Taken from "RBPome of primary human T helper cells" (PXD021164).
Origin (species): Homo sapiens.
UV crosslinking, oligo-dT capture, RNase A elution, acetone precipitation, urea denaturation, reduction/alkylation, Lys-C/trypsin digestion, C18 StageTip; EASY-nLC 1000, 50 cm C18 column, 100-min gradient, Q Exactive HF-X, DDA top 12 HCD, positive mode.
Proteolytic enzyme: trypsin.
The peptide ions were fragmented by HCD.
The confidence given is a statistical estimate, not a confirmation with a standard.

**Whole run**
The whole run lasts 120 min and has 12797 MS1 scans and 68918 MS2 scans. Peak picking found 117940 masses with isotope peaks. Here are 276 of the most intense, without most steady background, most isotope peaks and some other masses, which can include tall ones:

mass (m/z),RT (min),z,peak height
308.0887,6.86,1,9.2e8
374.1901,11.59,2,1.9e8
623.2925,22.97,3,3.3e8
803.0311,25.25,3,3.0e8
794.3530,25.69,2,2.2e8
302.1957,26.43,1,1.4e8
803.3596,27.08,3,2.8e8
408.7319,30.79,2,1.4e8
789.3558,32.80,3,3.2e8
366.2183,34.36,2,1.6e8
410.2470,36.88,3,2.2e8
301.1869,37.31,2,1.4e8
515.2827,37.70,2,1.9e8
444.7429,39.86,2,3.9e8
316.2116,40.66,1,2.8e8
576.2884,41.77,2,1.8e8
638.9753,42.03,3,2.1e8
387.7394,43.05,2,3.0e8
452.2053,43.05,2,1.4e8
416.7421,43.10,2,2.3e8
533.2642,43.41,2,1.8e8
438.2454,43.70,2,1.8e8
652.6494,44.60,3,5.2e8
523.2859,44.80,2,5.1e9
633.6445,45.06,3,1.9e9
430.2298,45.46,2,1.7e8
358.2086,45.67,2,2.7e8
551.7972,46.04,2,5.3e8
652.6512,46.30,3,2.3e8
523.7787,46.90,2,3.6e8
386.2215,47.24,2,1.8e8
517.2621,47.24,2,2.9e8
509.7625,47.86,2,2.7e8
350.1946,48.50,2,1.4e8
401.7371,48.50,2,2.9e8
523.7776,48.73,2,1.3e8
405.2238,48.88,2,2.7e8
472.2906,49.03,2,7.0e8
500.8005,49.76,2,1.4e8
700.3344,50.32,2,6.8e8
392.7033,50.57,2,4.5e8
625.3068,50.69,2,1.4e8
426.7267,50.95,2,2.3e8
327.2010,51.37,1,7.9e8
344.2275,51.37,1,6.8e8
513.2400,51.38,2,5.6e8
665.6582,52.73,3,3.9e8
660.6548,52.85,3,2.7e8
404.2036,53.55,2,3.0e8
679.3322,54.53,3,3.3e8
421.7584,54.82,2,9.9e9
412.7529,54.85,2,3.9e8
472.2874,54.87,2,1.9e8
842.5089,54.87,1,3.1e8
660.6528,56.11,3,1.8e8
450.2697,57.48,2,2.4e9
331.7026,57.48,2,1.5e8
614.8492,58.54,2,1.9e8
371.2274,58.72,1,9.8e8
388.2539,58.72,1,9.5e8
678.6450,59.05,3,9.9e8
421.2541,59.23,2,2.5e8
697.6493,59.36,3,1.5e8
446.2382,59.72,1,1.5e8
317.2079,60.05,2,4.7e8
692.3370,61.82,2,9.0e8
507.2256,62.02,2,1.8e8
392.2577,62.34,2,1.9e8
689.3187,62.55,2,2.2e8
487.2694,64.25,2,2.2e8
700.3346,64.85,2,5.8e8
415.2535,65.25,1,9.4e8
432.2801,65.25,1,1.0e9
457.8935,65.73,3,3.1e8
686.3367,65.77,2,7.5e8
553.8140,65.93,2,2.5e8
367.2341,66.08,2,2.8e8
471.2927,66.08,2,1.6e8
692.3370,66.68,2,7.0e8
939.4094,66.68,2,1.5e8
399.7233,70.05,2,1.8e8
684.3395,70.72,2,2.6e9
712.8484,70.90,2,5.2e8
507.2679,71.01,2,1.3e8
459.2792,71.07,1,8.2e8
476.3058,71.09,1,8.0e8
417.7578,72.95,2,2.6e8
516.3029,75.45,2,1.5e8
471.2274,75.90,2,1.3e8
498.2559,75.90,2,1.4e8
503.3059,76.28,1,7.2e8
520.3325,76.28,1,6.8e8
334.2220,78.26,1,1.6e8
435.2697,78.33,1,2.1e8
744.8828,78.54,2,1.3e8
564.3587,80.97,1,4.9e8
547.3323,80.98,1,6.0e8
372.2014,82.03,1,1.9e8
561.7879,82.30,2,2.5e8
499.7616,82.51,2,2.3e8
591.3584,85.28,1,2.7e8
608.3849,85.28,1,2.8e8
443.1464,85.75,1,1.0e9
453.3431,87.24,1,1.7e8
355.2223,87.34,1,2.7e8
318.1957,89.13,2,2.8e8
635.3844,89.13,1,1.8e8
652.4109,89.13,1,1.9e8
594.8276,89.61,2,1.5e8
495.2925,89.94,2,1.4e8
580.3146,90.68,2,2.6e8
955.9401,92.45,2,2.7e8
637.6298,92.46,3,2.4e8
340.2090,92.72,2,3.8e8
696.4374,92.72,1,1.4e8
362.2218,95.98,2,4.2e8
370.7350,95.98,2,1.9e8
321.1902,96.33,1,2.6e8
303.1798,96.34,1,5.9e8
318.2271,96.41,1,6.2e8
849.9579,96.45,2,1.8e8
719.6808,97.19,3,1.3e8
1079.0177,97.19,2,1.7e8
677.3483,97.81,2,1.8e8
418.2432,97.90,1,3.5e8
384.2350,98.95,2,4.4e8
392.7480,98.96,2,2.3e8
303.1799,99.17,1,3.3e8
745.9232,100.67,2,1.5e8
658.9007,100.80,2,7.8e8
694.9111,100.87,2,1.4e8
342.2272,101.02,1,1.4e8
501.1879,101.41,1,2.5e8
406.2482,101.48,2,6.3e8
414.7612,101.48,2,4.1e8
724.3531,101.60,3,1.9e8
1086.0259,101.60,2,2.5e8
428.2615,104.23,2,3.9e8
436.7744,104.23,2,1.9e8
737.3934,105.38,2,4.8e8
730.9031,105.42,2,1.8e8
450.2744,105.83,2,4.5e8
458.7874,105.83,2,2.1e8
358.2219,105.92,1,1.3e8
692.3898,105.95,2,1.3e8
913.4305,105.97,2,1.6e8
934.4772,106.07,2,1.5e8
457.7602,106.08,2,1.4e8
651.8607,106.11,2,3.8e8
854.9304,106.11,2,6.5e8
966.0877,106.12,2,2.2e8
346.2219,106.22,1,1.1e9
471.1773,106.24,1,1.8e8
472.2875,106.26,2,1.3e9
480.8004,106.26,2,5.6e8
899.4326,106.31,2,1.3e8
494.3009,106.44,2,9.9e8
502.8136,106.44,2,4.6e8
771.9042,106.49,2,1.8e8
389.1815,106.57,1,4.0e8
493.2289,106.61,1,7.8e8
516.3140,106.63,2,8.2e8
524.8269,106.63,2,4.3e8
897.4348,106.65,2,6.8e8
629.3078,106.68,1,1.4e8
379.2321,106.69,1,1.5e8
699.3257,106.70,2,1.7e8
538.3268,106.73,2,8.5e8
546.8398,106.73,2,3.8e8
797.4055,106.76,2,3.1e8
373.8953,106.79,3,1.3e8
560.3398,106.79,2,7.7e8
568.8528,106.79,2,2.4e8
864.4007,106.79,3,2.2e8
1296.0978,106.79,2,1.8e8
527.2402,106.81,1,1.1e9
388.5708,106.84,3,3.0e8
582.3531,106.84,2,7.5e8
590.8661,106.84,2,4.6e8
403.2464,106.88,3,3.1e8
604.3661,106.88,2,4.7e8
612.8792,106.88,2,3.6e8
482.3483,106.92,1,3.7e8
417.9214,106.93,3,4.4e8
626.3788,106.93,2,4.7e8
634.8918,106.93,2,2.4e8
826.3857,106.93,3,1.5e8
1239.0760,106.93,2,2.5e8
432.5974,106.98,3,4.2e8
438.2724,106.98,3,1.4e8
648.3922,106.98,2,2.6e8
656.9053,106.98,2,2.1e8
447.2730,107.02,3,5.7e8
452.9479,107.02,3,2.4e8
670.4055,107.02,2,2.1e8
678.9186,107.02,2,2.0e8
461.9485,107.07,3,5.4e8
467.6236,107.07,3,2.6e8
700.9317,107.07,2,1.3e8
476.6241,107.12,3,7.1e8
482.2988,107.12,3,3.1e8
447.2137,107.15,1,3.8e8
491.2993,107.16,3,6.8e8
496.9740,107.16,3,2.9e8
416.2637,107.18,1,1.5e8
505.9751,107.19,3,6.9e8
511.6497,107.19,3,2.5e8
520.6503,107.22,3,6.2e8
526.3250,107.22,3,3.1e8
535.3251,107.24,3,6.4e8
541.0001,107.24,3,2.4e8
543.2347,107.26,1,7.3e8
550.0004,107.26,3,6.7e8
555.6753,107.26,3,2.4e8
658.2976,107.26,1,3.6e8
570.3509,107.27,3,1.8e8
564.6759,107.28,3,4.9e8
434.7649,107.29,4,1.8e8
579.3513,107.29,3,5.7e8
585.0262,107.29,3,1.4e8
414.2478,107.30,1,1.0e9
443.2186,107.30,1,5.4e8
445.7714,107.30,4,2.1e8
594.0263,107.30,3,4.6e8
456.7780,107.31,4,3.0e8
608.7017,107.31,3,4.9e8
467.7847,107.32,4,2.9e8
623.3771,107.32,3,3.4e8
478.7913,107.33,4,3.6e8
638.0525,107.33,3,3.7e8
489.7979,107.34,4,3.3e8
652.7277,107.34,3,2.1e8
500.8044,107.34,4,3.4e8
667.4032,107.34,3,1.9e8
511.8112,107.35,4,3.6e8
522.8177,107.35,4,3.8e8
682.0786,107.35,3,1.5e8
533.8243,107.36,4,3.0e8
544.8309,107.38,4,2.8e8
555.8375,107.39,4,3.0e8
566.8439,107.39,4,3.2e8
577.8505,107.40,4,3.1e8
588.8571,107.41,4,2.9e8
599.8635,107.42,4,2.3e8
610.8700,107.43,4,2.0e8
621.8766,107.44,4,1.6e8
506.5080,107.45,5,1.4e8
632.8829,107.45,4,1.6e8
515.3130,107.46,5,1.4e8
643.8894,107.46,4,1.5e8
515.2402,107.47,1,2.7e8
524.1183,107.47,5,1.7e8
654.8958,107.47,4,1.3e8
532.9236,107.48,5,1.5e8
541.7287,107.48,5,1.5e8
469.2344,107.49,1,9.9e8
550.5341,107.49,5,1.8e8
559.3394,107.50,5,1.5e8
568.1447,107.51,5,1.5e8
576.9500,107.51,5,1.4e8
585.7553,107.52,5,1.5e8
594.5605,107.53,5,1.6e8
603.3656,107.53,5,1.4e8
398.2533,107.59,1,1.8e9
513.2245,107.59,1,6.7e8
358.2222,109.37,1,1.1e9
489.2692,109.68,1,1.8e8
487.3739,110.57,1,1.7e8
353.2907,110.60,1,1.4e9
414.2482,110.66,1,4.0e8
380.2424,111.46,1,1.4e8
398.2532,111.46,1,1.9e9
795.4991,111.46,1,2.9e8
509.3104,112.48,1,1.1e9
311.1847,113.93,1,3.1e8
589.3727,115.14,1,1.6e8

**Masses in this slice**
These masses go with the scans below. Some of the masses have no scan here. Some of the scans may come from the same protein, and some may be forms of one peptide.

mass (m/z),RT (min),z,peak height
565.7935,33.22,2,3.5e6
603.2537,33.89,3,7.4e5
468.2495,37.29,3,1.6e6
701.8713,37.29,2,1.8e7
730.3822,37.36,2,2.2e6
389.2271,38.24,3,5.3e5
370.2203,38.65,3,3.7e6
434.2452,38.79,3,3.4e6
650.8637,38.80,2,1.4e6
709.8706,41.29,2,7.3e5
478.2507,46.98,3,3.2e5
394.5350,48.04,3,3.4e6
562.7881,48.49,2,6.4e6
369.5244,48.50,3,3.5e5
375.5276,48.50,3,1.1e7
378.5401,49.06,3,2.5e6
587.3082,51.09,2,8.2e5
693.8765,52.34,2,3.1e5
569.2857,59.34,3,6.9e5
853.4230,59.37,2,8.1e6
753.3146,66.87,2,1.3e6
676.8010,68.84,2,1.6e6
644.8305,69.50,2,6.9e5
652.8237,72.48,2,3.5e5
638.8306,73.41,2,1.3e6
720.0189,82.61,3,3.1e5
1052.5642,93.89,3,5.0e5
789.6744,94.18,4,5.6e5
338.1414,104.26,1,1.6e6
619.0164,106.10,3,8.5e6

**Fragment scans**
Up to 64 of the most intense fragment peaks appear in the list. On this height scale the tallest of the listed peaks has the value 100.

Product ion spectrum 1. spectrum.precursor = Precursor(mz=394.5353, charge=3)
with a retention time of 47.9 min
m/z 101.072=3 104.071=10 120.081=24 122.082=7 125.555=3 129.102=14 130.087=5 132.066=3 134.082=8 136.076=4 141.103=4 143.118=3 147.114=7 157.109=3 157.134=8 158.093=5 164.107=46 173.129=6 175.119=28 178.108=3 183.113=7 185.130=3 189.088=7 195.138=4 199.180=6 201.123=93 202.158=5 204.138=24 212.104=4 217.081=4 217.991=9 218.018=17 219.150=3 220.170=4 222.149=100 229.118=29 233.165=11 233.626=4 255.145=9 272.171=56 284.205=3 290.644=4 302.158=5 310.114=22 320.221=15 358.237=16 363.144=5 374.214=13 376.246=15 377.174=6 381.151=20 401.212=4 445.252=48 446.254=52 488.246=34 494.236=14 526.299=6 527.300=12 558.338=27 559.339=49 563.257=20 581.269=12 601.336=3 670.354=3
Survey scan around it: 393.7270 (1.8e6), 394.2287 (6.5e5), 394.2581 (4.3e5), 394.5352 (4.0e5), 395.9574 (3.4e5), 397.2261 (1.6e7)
ID: DH(cam)AISLSEPR
ID confidence: tentative
Other candidates: (cam)-DHAISLSEPR (doubtful); D(cam)HAISLSEPR (doubtful)
Localization is not certain.
Peak labels for the first candidate:
- 175.119: y1+
- 272.171: y2+
- 401.212: y3+
- 488.246: y4+
- 601.336: y5+
- 310.114: b2+
- 381.151: b3+
- 494.236: b4+
- 581.269: b5+
- 157.109: y1-H2O+
- 158.093: y1-NH3+
- 255.145: y2-NH3+
- 670.354: y6-H2O+
- 363.144: b3-H2O+
- 563.257: b5-H2O+

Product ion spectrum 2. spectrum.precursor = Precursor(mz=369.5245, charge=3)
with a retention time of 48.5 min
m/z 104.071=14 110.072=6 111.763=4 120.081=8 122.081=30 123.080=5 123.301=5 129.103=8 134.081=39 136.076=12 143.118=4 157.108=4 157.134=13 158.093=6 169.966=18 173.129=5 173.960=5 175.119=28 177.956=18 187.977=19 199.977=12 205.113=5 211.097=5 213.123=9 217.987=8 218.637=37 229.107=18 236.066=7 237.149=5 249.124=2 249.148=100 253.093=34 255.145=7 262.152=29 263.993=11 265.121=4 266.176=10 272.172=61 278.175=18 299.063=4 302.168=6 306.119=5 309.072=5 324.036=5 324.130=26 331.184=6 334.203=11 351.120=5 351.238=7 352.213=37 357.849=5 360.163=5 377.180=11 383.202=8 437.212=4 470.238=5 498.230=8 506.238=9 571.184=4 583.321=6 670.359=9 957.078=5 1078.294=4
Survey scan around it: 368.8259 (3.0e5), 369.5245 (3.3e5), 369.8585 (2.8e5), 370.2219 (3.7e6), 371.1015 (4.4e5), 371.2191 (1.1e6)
ID: DHAISLSE(-h2o)PR
ID confidence: tentative
Other candidates: DHAISLS(-h2o)EPR (doubtful)
Localization is not certain.
Peak labels for the first candidate:
- 175.119: y1+
- 272.172: y2+
- 383.202: y3+
- 470.238: y4+
- 583.321: y5+
- 670.359: y6+
- 331.184: y9+++
- 253.093: b2+
- 324.130: b3+
- 437.212: b4+
- 157.108: y1-H2O+
- 158.093: y1-NH3+
- 255.145: y2-NH3+
- 306.119: b3-H2O+
- 506.238: b5-H2O+
- 110.072: Imm-H

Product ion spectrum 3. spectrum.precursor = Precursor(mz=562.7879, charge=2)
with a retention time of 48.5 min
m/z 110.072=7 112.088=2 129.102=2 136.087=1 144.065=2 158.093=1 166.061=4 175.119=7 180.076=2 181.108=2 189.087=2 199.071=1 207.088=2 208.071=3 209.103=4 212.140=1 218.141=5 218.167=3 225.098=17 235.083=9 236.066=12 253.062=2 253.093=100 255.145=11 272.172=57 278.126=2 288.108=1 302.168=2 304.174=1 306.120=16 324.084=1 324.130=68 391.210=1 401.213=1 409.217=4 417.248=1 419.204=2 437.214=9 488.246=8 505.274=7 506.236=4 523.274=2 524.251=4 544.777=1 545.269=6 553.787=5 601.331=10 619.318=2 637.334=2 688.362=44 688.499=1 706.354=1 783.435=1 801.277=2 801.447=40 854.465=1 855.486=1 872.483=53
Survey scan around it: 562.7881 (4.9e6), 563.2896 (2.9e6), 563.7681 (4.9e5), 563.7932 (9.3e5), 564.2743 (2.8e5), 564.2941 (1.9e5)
ID: DHAISLSEPR
ID confidence: confident
Peak labels:
- 175.119: y1+
- 272.172: y2+
- 401.213: y3+
- 488.246: y4+
- 601.331: y5+
- 688.362: y6+
- 801.447: y7+
- 872.483: y8+
- 505.274: y9++
- 253.093: b2+
- 324.130: b3+
- 437.214: b4+
- 524.251: b5+
- 637.334: b6+
- 158.093: y1-NH3+
- 255.145: y2-NH3+
- 783.435: y7-H2O+
- 854.465: y8-H2O+
- 235.083: b2-H2O+
- 306.120: b3-H2O+
- 419.204: b4-H2O+
- 506.236: b5-H2O+
- 619.318: b6-H2O+
- 706.354: b7-H2O+
- 225.098: a2+
- 409.217: a4+
- 553.787: precursor-H2O++
- 181.108: HA-CO internal
- 209.103: HA internal
- 110.072: Imm-H
- 112.088: Imm-R-NH3

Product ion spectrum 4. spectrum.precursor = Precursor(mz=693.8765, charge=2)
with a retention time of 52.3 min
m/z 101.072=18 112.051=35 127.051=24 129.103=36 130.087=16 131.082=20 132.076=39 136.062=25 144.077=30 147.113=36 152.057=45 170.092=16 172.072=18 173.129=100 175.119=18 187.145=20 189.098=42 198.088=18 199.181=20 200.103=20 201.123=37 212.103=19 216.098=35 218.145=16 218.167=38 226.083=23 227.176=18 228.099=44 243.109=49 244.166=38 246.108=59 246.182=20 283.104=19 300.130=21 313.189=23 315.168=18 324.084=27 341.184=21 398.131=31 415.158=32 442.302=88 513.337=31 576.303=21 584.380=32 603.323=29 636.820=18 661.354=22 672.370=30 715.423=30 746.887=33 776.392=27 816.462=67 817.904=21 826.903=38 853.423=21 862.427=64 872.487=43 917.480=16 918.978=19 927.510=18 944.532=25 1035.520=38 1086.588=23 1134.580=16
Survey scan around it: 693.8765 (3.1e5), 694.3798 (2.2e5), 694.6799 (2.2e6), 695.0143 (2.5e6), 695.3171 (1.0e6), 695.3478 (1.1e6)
ID: TVNQQTMAAPVVK
ID confidence: confident
Peak labels:
- 147.113: y1+
- 246.182: y2+
- 442.302: y4+
- 513.337: y5+
- 584.380: y6+
- 715.423: y7+
- 816.462: y8+
- 944.532: y9+
- 201.123: b2+
- 315.168: b3+
- 129.103: y1-H2O+
- 130.087: y1-NH3+
- 927.510: y9-NH3+
- 173.129: a2+
- 101.072: Imm-Q

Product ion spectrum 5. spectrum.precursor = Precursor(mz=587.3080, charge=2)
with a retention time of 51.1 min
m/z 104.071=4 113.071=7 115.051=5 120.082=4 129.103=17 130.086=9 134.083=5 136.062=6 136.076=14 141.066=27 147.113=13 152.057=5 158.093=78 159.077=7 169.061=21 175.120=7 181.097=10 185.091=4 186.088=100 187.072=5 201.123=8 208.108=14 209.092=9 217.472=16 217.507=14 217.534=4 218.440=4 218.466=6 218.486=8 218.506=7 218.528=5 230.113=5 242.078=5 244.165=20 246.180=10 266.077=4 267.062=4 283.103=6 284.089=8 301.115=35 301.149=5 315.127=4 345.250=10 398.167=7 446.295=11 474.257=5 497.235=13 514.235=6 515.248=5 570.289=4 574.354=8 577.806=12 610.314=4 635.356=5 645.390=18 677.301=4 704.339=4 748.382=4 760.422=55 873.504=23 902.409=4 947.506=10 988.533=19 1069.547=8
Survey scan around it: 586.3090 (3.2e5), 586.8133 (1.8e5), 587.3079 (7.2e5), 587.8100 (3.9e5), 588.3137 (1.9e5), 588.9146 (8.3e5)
ID: NADLN(deam)AQTVVK
ID confidence: confident
Peak labels:
- 147.113: y1+
- 246.180: y2+
- 345.250: y3+
- 446.295: y4+
- 574.354: y5+
- 645.390: y6+
- 760.422: y7+
- 873.504: y8+
- 988.533: y9+
- 186.088: b2+
- 301.115: b3+
- 129.103: y1-H2O+
- 130.086: y1-NH3+
- 169.061: b2-NH3+
- 283.103: b3-H2O+
- 284.089: b3-NH3+
- 158.093: a2+
- 159.077: AD-CO internal
- 187.072: AD internal
- 201.123: TV internal
- 230.113: QT internal
- 301.149: AQT internal

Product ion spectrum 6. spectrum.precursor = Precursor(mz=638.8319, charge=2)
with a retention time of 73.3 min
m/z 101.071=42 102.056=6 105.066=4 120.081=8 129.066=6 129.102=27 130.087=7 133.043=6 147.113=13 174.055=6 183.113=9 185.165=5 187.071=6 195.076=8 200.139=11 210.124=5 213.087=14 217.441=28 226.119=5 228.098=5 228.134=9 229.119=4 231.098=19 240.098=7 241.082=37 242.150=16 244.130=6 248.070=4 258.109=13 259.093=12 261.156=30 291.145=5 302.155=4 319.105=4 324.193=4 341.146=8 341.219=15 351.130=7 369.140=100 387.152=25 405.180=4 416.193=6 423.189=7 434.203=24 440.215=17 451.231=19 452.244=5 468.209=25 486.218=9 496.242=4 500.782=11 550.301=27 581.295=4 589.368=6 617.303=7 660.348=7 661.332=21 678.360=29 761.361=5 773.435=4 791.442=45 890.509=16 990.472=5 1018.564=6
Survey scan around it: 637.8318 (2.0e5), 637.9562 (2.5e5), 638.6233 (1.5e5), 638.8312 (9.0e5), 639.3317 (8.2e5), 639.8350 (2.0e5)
ID: EEQVIQVW(kyn)NK
ID confidence: fairly confident
Peak labels:
- 147.113: y1+
- 261.156: y2+
- 451.231: y3+
- 550.301: y4+
- 678.360: y5+
- 791.442: y6+
- 890.509: y7+
- 1018.564: y8+
- 259.093: b2+
- 387.152: b3+
- 486.218: b4+
- 129.102: y1-H2O+
- 130.087: y1-NH3+
- 244.130: y2-NH3+
- 434.203: y3-NH3+
- 661.332: y5-NH3+
- 241.082: b2-H2O+
- 369.140: b3-H2O+
- 468.209: b4-H2O+
- 581.295: b5-H2O+
- 102.056: a1+
- 231.098: a2+
- 200.139: QV-CO internal
- 228.134: QV internal
- 240.098: EQ-H2O internal
- 242.150: IQ internal
- 258.109: EQ internal
- 341.219: QVI internal
- 101.071: Imm-Q

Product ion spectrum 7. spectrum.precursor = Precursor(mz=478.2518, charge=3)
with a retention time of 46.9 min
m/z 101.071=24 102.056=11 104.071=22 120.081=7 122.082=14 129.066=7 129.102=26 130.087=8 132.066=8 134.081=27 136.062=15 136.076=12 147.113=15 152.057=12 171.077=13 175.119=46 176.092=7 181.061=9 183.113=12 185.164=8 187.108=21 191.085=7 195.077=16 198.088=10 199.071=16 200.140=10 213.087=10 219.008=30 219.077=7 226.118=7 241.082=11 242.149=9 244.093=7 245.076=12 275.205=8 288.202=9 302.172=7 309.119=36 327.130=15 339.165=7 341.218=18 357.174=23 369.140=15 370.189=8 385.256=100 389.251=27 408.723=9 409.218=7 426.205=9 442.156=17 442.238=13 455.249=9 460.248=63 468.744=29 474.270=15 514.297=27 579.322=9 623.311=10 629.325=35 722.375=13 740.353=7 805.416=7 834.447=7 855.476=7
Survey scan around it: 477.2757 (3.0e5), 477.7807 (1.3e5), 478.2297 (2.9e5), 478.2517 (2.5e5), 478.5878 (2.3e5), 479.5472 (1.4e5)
ID: EEQVIQVW(diox)NKK
ID confidence: tentative
Peak labels:
- 147.113: y1+
- 275.205: y2+
- 389.251: y3+
- 834.447: y6+
- 474.270: y7++
- 129.102: y1-H2O+
- 130.087: y1-NH3+
- 409.218: y6-NH3++
- 579.322: y9-NH3++
- 241.082: b2-H2O+
- 369.140: b3-H2O+
- 102.056: a1+
- 101.071: Imm-Q

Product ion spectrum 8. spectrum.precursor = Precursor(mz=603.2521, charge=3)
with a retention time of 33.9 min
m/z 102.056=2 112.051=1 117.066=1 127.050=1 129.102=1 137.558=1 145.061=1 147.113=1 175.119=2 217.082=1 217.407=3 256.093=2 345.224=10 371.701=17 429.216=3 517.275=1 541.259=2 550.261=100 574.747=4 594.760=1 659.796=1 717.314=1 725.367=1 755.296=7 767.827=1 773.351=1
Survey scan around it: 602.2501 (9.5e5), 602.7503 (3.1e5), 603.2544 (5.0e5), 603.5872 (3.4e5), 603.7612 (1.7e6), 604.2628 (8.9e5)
ID: GSETDTDSEIHESASDK
ID confidence: fairly confident
Peak labels:
- 147.113: y1+
- 773.351: y7+
- 659.796: y12++
- 717.314: y13++
- 767.827: y14++
- 145.061: b2+
- 129.102: y1-H2O+
- 127.050: b2-H2O+
- 256.093: b3-H2O+
- 117.066: a2+
- 102.056: Imm-E

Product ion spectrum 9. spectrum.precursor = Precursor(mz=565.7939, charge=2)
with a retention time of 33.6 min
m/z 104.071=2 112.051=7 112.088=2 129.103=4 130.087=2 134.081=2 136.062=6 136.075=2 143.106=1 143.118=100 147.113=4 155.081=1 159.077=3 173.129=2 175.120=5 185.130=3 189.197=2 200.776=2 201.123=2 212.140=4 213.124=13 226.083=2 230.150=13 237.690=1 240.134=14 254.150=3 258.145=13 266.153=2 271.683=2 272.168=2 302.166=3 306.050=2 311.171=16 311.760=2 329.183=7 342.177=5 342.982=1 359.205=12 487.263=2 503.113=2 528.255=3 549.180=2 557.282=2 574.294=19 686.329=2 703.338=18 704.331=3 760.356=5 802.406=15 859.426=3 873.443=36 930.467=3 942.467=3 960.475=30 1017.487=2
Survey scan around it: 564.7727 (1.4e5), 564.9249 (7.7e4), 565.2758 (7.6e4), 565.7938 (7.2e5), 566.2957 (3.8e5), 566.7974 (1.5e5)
ID: (cam)-ISAVESQPSR
ID confidence: leaning
Peak labels:
- 175.120: y1+
- 359.205: y3+
- 487.263: y4+
- 574.294: y5+
- 703.338: y6+
- 802.406: y7+
- 873.443: y8+
- 960.475: y9+
- 258.145: b2+
- 329.183: b3+
- 342.177: y3-NH3+
- 942.467: y9-H2O+
- 240.134: b2-H2O+
- 311.171: b3-H2O+
- 143.118: a1+
- 230.150: a2+
- 159.077: SA internal
- 112.088: Imm-R-NH3

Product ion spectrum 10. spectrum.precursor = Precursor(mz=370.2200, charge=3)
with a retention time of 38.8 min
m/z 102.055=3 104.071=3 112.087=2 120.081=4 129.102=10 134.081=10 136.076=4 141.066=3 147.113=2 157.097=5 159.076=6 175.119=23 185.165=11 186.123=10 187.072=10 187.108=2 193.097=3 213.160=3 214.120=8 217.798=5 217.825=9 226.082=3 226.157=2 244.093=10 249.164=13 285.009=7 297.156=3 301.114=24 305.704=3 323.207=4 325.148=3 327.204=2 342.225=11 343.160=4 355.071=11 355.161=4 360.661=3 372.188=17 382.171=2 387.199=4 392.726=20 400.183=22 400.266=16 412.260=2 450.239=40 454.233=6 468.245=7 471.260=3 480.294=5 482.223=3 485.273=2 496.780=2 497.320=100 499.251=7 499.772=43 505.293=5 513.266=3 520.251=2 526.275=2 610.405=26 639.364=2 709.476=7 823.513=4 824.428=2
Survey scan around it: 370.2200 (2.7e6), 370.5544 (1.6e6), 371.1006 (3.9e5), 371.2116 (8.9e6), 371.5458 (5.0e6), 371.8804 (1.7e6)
ID: VGENVLPPKR
ID confidence: confident
Peak labels:
- 175.119: y1+
- 400.266: y3+
- 497.320: y4+
- 249.164: y4++
- 610.405: y5+
- 305.704: y5++
- 709.476: y6+
- 823.513: y7+
- 412.260: y7++
- 505.293: y9++
- 157.097: b2+
- 400.183: b4+
- 499.251: b5+
- 480.294: y4-NH3+
- 496.780: y9-NH3++
- 382.171: b4-H2O+
- 482.223: b5-NH3+
- 129.102: a2+
- 372.188: a4+
- 471.260: a5+
- 159.076: GE-CO internal
- 185.165: VL-CO internal
- 186.123: NV-CO internal
- 187.072: GE internal
- 213.160: VL internal
- 214.120: NV internal
- 226.082: EN-H2O internal
- 226.157: PK internal
- 244.093: EN internal
- 301.114: GEN internal
- 323.207: PPK internal
- 325.148: ENV-H2O internal
- 327.204: NVL internal
- 343.160: ENV internal
- 102.055: Imm-E
- 112.087: Imm-R-NH3

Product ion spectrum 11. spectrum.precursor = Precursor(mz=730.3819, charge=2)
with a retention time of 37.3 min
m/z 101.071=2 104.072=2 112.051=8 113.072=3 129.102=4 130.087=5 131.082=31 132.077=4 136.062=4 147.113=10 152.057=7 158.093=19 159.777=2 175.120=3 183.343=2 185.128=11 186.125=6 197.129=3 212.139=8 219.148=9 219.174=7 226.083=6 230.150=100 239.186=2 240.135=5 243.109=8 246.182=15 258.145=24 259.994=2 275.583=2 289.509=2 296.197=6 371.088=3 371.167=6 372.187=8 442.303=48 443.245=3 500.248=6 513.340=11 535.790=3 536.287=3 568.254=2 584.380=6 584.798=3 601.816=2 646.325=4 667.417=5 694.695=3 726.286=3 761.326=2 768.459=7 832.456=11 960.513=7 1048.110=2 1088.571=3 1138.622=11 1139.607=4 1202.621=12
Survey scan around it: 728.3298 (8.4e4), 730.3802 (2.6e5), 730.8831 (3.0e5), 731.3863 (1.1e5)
Against scan 4, the neutral mass is about 73.01 Da heavier. Shared peaks include that scan's y1+, y2+, y4+, y5+ and y6+.
ID: (cam)-TVNQQTM(ox)AAPVVK
ID confidence: leaning
Peak labels:
- 147.113: y1+
- 246.182: y2+
- 442.303: y4+
- 513.340: y5+
- 584.380: y6+
- 832.456: y8+
- 960.513: y9+
- 1088.571: y10+
- 1202.621: y11+
- 601.816: y11++
- 258.145: b2+
- 372.187: b3+
- 500.248: b4+
- 129.102: y1-H2O+
- 130.087: y1-NH3+
- 667.417: y7-CH4SO+
- 768.459: y8-CH4SO+
- 535.790: y10-H2O++
- 536.287: y10-NH3++
- 1138.622: y11-CH4SO+
- 240.135: b2-H2O+
- 131.082: a1+
- 230.150: a2+
- 197.129: PV internal
- 243.109: NQ internal
- 296.197: PVV internal
- 371.167: NQQ internal
- 101.071: Imm-Q

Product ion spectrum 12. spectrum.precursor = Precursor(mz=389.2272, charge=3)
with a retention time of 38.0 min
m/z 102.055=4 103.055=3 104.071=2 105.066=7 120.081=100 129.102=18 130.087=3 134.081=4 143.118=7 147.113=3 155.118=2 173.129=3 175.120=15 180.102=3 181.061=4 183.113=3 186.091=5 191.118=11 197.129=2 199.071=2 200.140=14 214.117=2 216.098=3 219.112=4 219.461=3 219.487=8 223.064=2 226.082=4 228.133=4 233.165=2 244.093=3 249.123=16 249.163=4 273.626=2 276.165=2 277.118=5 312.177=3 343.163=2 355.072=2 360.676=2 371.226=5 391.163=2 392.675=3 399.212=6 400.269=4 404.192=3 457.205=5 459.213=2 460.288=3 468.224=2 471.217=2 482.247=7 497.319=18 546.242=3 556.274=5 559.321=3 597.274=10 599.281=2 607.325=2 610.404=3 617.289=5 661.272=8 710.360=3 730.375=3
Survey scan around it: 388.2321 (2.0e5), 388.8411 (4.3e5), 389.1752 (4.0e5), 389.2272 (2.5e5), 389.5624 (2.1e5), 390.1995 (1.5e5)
Compared with scan 10, this peptide measures about 57.02 Da heavier. The peaks in common include scan 10's y1+, y3+, y4+, y4++ and y5+. Shifted by that mass: that scan's b2+ to 214.117, b4+ to 457.205, b5+ to 556.274.
ID: (cam)-VGENVLPPKR
ID confidence: leaning
Peak labels:
- 175.120: y1+
- 400.269: y3+
- 497.319: y4+
- 249.163: y4++
- 610.404: y5+
- 214.117: b2+
- 343.163: b3+
- 457.205: b4+
- 556.274: b5+
- 129.102: a1+
- 102.055: Imm-E

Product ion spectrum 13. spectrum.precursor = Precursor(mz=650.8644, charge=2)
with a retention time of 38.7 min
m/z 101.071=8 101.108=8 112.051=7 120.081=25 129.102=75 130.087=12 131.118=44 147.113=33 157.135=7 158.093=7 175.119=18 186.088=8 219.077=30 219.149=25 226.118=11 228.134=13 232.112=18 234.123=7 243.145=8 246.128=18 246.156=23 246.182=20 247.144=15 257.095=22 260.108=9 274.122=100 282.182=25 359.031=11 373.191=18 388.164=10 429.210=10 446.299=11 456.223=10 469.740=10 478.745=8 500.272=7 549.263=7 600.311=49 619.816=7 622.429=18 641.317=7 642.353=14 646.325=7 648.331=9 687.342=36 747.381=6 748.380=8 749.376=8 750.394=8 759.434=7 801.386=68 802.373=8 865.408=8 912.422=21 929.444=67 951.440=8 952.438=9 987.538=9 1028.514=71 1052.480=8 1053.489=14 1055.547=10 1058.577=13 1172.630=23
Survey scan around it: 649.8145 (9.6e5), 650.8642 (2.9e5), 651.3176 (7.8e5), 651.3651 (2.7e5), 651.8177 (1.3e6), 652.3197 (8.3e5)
Against scan 5, this peptide measures about 127.11 Da heavier. The peaks in common include that scan's y1+, y2+ and y4+.
ID: KNADLNAQTVVK
ID confidence: confident
Peak labels:
- 147.113: y1+
- 246.182: y2+
- 446.299: y4+
- 759.434: y7+
- 987.538: y9+
- 1058.577: y10+
- 1172.630: y11+
- 243.145: b2+
- 429.210: b4+
- 478.745: b9++
- 1055.547: b10+
- 129.102: y1-H2O+
- 130.087: y1-NH3+
- 226.118: b2-NH3+
- 469.740: b9-H2O++
- 101.108: a1+
- 642.353: precursor-NH3++
- 101.071: Imm-Q

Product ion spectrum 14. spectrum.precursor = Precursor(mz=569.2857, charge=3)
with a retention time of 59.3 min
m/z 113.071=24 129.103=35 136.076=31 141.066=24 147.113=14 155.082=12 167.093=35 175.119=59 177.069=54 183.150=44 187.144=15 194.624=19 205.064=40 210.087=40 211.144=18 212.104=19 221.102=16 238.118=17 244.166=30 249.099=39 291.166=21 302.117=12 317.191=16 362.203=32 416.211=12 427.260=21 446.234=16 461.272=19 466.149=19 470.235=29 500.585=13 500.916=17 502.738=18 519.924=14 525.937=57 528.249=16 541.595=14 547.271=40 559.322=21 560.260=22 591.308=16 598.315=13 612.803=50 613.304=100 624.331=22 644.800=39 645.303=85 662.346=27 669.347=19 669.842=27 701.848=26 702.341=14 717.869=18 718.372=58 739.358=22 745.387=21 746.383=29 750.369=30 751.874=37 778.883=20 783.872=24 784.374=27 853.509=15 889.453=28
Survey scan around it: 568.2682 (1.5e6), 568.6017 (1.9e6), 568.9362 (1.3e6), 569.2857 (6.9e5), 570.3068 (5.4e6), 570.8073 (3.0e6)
ID: LPSAQTPNGTDYVASGK
ID confidence: fairly confident
Peak labels:
- 147.113: y1+
- 291.166: y3+
- 362.203: y4+
- 461.272: y5+
- 624.331: y6+
- 739.358: y7+
- 211.144: b2+
- 598.315: b6+
- 129.103: y1-H2O+
- 183.150: a2+
- 136.076: Imm-Y

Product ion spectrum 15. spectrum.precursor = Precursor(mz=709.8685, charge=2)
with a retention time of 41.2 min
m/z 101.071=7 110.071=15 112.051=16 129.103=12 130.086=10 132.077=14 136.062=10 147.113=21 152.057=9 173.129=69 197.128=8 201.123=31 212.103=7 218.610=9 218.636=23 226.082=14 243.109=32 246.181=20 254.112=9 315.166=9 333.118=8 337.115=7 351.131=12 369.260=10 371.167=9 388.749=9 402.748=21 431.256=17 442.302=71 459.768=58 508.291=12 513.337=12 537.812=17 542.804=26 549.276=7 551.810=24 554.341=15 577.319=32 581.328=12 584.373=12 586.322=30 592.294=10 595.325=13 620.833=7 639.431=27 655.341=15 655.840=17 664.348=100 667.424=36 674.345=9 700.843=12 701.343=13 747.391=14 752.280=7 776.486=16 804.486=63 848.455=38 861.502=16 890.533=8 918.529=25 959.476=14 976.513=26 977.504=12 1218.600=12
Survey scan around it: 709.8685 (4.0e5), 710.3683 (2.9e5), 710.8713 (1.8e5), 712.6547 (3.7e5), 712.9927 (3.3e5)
Against scan 4, the neutral mass is about 31.98 Da heavier. The peaks in common include scan 4's b2+, b3+, y1+, y2+, y4+, y5+ and y6+. Shifted by that mass: scan 4's y8+ to 848.455, y9+ to 976.513.
ID: TVNQQTM(diox)AAPVVK
ID confidence: fairly confident
Peak labels:
- 147.113: y1+
- 246.181: y2+
- 442.302: y4+
- 513.337: y5+
- 584.373: y6+
- 848.455: y8+
- 976.513: y9+
- 201.123: b2+
- 315.166: b3+
- 129.103: y1-H2O+
- 130.086: y1-NH3+
- 173.129: a2+
- 371.167: NQQ internal
- 101.071: Imm-Q

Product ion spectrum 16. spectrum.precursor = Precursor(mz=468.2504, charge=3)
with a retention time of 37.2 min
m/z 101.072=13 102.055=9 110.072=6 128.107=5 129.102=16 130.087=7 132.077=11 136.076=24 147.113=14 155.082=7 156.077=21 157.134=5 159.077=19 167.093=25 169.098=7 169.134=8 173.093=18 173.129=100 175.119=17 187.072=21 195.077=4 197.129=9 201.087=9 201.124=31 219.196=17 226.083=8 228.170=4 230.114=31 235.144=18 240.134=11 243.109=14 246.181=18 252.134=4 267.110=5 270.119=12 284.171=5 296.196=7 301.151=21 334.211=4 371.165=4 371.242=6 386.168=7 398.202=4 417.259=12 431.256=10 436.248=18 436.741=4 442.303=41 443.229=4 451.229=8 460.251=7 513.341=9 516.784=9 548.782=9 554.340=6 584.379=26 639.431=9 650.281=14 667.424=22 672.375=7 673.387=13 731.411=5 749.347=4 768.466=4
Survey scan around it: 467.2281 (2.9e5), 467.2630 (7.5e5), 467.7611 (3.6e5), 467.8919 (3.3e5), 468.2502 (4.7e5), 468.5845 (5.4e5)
Against scan 4, the neutral mass is about 15.99 Da heavier. Shared peaks include scan 4's b2+, y1+, y2+, y4+, y5+ and y6+. Moved by the same mass: scan 4's y7+ to 731.411.
ID: TVNQQTM(ox)AAPVVK
ID confidence: confident
Peak labels:
- 147.113: y1+
- 246.181: y2+
- 173.129: y3++
- 442.303: y4+
- 513.341: y5+
- 584.379: y6+
- 731.411: y7+
- 201.124: b2+
- 443.229: b4+
- 129.102: y1-H2O+
- 130.087: y1-NH3+
- 228.170: y2-H2O+
- 768.466: y8-CH4SO+
- 240.134: AAP internal
- 296.196: PVV internal
- 371.165: NQQ internal
- 101.072: Imm-Q

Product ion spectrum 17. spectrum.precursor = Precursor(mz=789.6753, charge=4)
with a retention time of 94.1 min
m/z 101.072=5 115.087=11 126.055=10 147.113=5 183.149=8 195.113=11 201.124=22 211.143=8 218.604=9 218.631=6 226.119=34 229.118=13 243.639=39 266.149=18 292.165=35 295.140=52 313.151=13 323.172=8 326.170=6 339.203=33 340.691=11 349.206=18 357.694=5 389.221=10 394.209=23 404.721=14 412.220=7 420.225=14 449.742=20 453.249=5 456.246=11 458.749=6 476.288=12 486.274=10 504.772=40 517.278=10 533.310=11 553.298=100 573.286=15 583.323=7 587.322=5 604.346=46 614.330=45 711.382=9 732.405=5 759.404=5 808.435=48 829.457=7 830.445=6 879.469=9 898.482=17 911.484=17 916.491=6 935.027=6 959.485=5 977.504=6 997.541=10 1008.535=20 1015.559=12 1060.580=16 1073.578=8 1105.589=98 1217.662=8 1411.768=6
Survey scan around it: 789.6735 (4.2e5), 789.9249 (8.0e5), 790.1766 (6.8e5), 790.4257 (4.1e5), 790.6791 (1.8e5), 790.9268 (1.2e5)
ID: DLPPPPPPPQPPAPIQPQSVPPPIQPEAEK
ID confidence: fairly confident
Peak labels:
- 147.113: y1+
- 573.286: y5+
- 911.484: y8+
- 456.246: y8++
- 1008.535: y9+
- 504.772: y9++
- 1105.589: y10+
- 553.298: y10++
- 879.469: y16++
- 1060.580: y20++
- 229.118: b2+
- 326.170: b3+
- 201.124: a2+
- 266.149: PPA internal
- 292.165: PPP internal
- 295.140: PQS-H2O internal
- 313.151: PQS internal
- 323.172: PPQ internal
- 339.203: PIQ internal
- 389.221: PPPP internal
- 394.209: QPPA internal
- 412.220: PQSV internal
- 420.225: PPPQ internal
- 476.288: PPAPI internal
- 486.274: PPPPP internal
- 517.278: PPPPQ internal
- 533.310: PPPIQ internal
- 583.323: PPPPPP internal
- 604.346: PPAPIQ internal
- 614.330: PPPPPQ internal
- 101.072: Imm-Q

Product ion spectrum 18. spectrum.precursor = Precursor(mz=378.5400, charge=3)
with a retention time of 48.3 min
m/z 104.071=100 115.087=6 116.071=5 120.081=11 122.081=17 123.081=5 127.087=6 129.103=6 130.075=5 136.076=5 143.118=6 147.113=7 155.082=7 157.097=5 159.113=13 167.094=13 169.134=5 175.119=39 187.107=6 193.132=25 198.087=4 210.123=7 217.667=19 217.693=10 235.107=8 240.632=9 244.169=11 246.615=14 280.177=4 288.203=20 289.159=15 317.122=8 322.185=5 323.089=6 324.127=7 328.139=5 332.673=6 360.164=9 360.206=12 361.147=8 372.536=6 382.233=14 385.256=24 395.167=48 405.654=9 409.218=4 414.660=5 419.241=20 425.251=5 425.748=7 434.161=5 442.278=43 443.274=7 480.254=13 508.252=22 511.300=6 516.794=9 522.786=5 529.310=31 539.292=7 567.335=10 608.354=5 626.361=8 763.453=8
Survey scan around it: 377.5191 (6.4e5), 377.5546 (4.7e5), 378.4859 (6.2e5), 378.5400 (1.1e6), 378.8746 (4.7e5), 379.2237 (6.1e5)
ID: (cam)-AEHIPSGPLR
ID confidence: tentative
Other candidates: AEH(cam)IPSGPLR (doubtful)
Localization is not certain.
Peak labels for the first candidate:
- 175.119: y1+
- 288.203: y2+
- 385.256: y3+
- 193.132: y3++
- 442.278: y4+
- 529.310: y5+
- 626.361: y6+
- 395.167: b3+
- 198.087: b3++
- 508.252: b4+
- 480.254: b9++
- 425.251: y4-NH3+
- 511.300: y5-H2O+
- 608.354: y6-H2O+
- 372.536: precursor-H2O+++

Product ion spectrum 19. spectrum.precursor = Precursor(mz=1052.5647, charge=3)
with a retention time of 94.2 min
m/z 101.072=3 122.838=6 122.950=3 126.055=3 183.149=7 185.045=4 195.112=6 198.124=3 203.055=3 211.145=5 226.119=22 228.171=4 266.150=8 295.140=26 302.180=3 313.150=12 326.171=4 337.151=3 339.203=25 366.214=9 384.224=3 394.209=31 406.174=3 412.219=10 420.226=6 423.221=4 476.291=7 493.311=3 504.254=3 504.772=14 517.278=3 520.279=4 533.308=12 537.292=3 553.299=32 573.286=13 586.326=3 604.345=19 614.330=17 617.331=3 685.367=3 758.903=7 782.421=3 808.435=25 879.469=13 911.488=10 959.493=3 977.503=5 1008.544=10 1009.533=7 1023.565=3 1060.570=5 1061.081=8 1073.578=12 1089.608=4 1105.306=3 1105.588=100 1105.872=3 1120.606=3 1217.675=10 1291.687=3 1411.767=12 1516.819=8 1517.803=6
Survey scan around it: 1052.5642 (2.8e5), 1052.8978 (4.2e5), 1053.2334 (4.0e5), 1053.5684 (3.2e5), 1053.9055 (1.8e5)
The same neutral mass as scan 17, at another charge and at about the same time. The peaks in common include scan 17's y5+, y8+, y9+, y9++, y10+, y10++, y16++ and y20++.
ID: DLPPPPPPPQPPAPIQPQSVPPPIQPEAEK
ID confidence: fairly confident
Peak labels:
- 573.286: y5+
- 911.488: y8+
- 1008.544: y9+
- 504.772: y9++
- 1105.588: y10+
- 553.299: y10++
- 1291.687: y12+
- 1516.819: y14+
- 758.903: y14++
- 879.469: y16++
- 1060.570: y20++
- 326.171: b3+
- 423.221: b4+
- 520.279: b5+
- 617.331: b6+
- 266.150: PPA internal
- 295.140: PQS-H2O internal
- 313.150: PQS internal
- 339.203: PIQ internal
- 394.209: QPPA internal
- 412.219: PQSV internal
- 420.226: PPPQ internal
- 517.278: PPPPQ internal
- 533.308: PPPIQ internal
- 604.345: PPAPIQ internal
- 614.330: PPPPPQ internal
- 101.072: Imm-Q
- 1061.081: y20++ iso1

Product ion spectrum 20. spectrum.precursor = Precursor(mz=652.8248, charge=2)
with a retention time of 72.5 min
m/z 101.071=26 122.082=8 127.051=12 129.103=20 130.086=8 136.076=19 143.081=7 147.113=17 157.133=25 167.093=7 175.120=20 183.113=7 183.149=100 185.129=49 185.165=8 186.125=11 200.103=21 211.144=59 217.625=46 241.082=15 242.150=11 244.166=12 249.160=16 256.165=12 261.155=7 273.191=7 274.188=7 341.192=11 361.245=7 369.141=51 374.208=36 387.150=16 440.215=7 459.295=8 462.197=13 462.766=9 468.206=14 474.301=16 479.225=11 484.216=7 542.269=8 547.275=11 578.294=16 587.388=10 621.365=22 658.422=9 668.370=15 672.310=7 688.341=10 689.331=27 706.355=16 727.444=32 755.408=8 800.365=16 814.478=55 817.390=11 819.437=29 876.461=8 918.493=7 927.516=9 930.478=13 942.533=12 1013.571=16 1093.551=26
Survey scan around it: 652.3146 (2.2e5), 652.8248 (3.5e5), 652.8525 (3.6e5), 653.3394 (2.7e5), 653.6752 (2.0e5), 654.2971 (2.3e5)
Compared with scan 6, the neutral mass is about 27.99 Da heavier. Shared peaks include scan 6's b3+, y1+ and y2+. Moved by the same mass: scan 6's y3+ to 479.225, y4+ to 578.294, y5+ to 706.355, y6+ to 819.437.
ID: EEQVIQVW(diox)NK
ID confidence: fairly confident
Peak labels:
- 147.113: y1+
- 261.155: y2+
- 479.225: y3+
- 578.294: y4+
- 706.355: y5+
- 819.437: y6+
- 387.150: b3+
- 129.103: y1-H2O+
- 130.086: y1-NH3+
- 462.197: y3-NH3+
- 689.331: y5-NH3+
- 241.082: b2-H2O+
- 369.141: b3-H2O+
- 468.206: b4-H2O+
- 101.071: Imm-Q

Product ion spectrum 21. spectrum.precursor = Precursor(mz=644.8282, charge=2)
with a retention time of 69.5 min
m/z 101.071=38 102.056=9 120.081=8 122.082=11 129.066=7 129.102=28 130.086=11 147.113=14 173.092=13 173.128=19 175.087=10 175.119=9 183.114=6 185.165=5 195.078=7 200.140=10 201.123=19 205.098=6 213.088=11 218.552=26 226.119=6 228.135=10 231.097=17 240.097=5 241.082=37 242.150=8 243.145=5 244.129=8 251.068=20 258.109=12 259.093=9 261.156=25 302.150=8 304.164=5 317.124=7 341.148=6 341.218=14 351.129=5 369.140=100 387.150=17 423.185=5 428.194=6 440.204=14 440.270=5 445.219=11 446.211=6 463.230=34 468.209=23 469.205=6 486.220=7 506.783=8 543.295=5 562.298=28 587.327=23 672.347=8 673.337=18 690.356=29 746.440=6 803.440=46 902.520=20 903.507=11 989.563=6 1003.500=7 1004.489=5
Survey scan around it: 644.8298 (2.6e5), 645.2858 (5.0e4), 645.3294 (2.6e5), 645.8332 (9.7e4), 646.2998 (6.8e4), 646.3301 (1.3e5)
Against scan 6, this peptide measures about 11.99 Da heavier. Recurring here: that scan's b2+, b3+, b4+, y1+ and y2+. Moved by the same mass: scan 6's y3+ to 463.230, y4+ to 562.298, y5+ to 690.356, y6+ to 803.440.
ID: EEQVIQVW(ox)NK
ID confidence: fairly confident
Peak labels:
- 147.113: y1+
- 261.156: y2+
- 463.230: y3+
- 562.298: y4+
- 690.356: y5+
- 803.440: y6+
- 259.093: b2+
- 387.150: b3+
- 486.220: b4+
- 129.102: y1-H2O+
- 130.086: y1-NH3+
- 243.145: y2-H2O+
- 244.129: y2-NH3+
- 445.219: y3-H2O+
- 241.082: b2-H2O+
- 369.140: b3-H2O+
- 468.209: b4-H2O+
- 102.056: a1+
- 231.097: a2+
- 200.140: QV-CO internal
- 228.135: QV internal
- 240.097: EQ-H2O internal
- 242.150: IQ internal
- 258.109: EQ internal
- 302.150: VW(ox) internal
- 317.124: W(ox)N internal
- 341.218: QVI internal
- 543.295: IQVW(ox) internal
- 101.071: Imm-Q

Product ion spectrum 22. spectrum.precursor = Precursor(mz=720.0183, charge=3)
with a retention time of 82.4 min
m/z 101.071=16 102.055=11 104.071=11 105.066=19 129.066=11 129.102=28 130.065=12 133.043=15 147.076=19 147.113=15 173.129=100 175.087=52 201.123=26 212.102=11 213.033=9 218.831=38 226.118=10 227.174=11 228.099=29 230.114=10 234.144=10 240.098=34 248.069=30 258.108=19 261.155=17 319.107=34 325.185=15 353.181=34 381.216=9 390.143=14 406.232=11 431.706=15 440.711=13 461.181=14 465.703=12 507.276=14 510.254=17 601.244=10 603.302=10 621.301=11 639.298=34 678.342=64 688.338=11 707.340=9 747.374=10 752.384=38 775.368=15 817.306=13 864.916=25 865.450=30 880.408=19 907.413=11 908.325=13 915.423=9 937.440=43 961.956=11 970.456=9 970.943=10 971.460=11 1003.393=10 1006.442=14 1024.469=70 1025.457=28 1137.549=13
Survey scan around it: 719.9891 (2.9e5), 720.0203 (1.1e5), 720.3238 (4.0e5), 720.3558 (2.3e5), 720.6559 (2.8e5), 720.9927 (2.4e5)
ID: SIQTPQSHGTLTAELW(diox)DNK
ID confidence: doubtful
Peak labels:
- 147.113: y1+
- 261.155: y2+
- 707.340: y5+
- 907.413: y7+
- 864.916: y15++
- 915.423: y16++
- 201.123: b2+
- 129.102: y1-H2O+
- 970.456: y17-H2O++
- 970.943: y17-NH3++
- 510.254: b5-NH3+
- 431.706: b8-NH3++
- 173.129: a2+
- 101.071: Imm-Q
- 102.055: Imm-E

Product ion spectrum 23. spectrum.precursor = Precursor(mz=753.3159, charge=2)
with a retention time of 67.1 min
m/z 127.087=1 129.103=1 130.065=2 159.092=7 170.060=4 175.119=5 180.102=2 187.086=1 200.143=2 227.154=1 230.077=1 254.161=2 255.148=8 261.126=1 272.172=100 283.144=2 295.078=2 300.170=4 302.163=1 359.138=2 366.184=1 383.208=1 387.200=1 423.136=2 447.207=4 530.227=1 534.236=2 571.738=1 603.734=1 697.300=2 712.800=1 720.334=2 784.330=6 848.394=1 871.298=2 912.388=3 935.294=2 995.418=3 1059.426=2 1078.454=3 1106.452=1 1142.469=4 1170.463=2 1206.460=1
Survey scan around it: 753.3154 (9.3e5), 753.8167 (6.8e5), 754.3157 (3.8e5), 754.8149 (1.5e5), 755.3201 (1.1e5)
ID: WLMM(diox)QSYM(ox)DPR
ID confidence: tentative
Other candidates: WLM(diox)MQSYM(ox)DPR (tentative)
Localization is not certain.
Peak labels for the first candidate:
- 175.119: y1+
- 272.172: y2+
- 387.200: y3+
- 534.236: y4+
- 697.300: y5+
- 784.330: y6+
- 912.388: y7+
- 1206.460: y9+
- 603.734: y9++
- 300.170: b2+
- 254.161: y2-H2O+
- 255.148: y2-NH3+
- 720.334: y6-CH4SO+
- 848.394: y7-CH4SO+
- 1142.469: y9-CH4SO+
- 571.738: y9-CH4SO++
- 1170.463: b9-CH4SO+
- 295.078: MM(diox) internal
- 423.136: MM(diox)Q internal
- 159.092: Imm-W

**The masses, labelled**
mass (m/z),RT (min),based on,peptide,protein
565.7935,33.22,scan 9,(cam)-ISAVESQPSR (uncertain),"PRRC2C, if the peptide is right"
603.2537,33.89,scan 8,GSETDTDSEIHESASDK,PRRC2C
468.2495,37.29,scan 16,TVNQQTM(ox)AAPVVK,PRRC2C
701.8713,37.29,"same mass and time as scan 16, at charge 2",TVNQQTM(ox)AAPVVK,PRRC2C
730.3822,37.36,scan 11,(cam)-TVNQQTM(ox)AAPVVK (uncertain),"PRRC2C, if the peptide is right"
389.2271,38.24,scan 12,(cam)-VGENVLPPKR (uncertain),"PRRC2C, if the peptide is right"
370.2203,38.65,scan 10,VGENVLPPKR,PRRC2C
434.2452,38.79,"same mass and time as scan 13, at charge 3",KNADLNAQTVVK,PRRC2C
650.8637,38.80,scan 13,KNADLNAQTVVK,PRRC2C
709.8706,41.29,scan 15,TVNQQTM(diox)AAPVVK,PRRC2C
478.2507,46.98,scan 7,EEQVIQVW(diox)NKK (only a guess),"PRRC2C, if the peptide is right"
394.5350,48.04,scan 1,DH(cam)AISLSEPR (uncertain),"PRRC2C, if the peptide is right"
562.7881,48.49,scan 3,DHAISLSEPR,PRRC2C
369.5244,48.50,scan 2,DHAISLSE(-h2o)PR (site uncertain),PRRC2C
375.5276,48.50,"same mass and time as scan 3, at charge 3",DHAISLSEPR,PRRC2C
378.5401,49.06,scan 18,(cam)-AEHIPSGPLR (uncertain),"PRRC2C, if the peptide is right"
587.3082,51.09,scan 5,NADLN(deam)AQTVVK,PRRC2C
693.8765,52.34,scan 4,TVNQQTMAAPVVK,PRRC2C
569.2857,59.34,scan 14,LPSAQTPNGTDYVASGK,PRRC2C
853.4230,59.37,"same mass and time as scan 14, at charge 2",LPSAQTPNGTDYVASGK,PRRC2C
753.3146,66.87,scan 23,WLMM(diox)QSYM(ox)DPR (site uncertain),PRRC2C
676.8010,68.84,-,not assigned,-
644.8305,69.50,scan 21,EEQVIQVW(ox)NK,PRRC2C
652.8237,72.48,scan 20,EEQVIQVW(diox)NK,PRRC2C
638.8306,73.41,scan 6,EEQVIQVW(kyn)NK,PRRC2C
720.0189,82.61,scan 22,SIQTPQSHGTLTAELW(diox)DNK (only a guess),"PRRC2C, if the peptide is right"
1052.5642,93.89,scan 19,DLPPPPPPPQPPAPIQPQSVPPPIQPEAEK,PRRC2C
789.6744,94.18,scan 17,DLPPPPPPPQPPAPIQPQSVPPPIQPEAEK,PRRC2C
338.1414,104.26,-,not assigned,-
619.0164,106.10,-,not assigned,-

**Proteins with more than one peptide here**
- Scans 2, 3, 4, 5, 6, 8, 10, 13, 14, 15, 16, 17, 19, 20, 21 and 23: 10 peptides of Protein PRRC2C (PRRC2C, Q9Y520). These scans cover residues 737-747, 795-804, 1057-1086, 1121-1133, 1262-1278, 1515-1536, 1702-1711 and 1960-1976 of its 2896 residues. Scans 1, 7, 9, 11, 12, 18 and 22 may belong here too.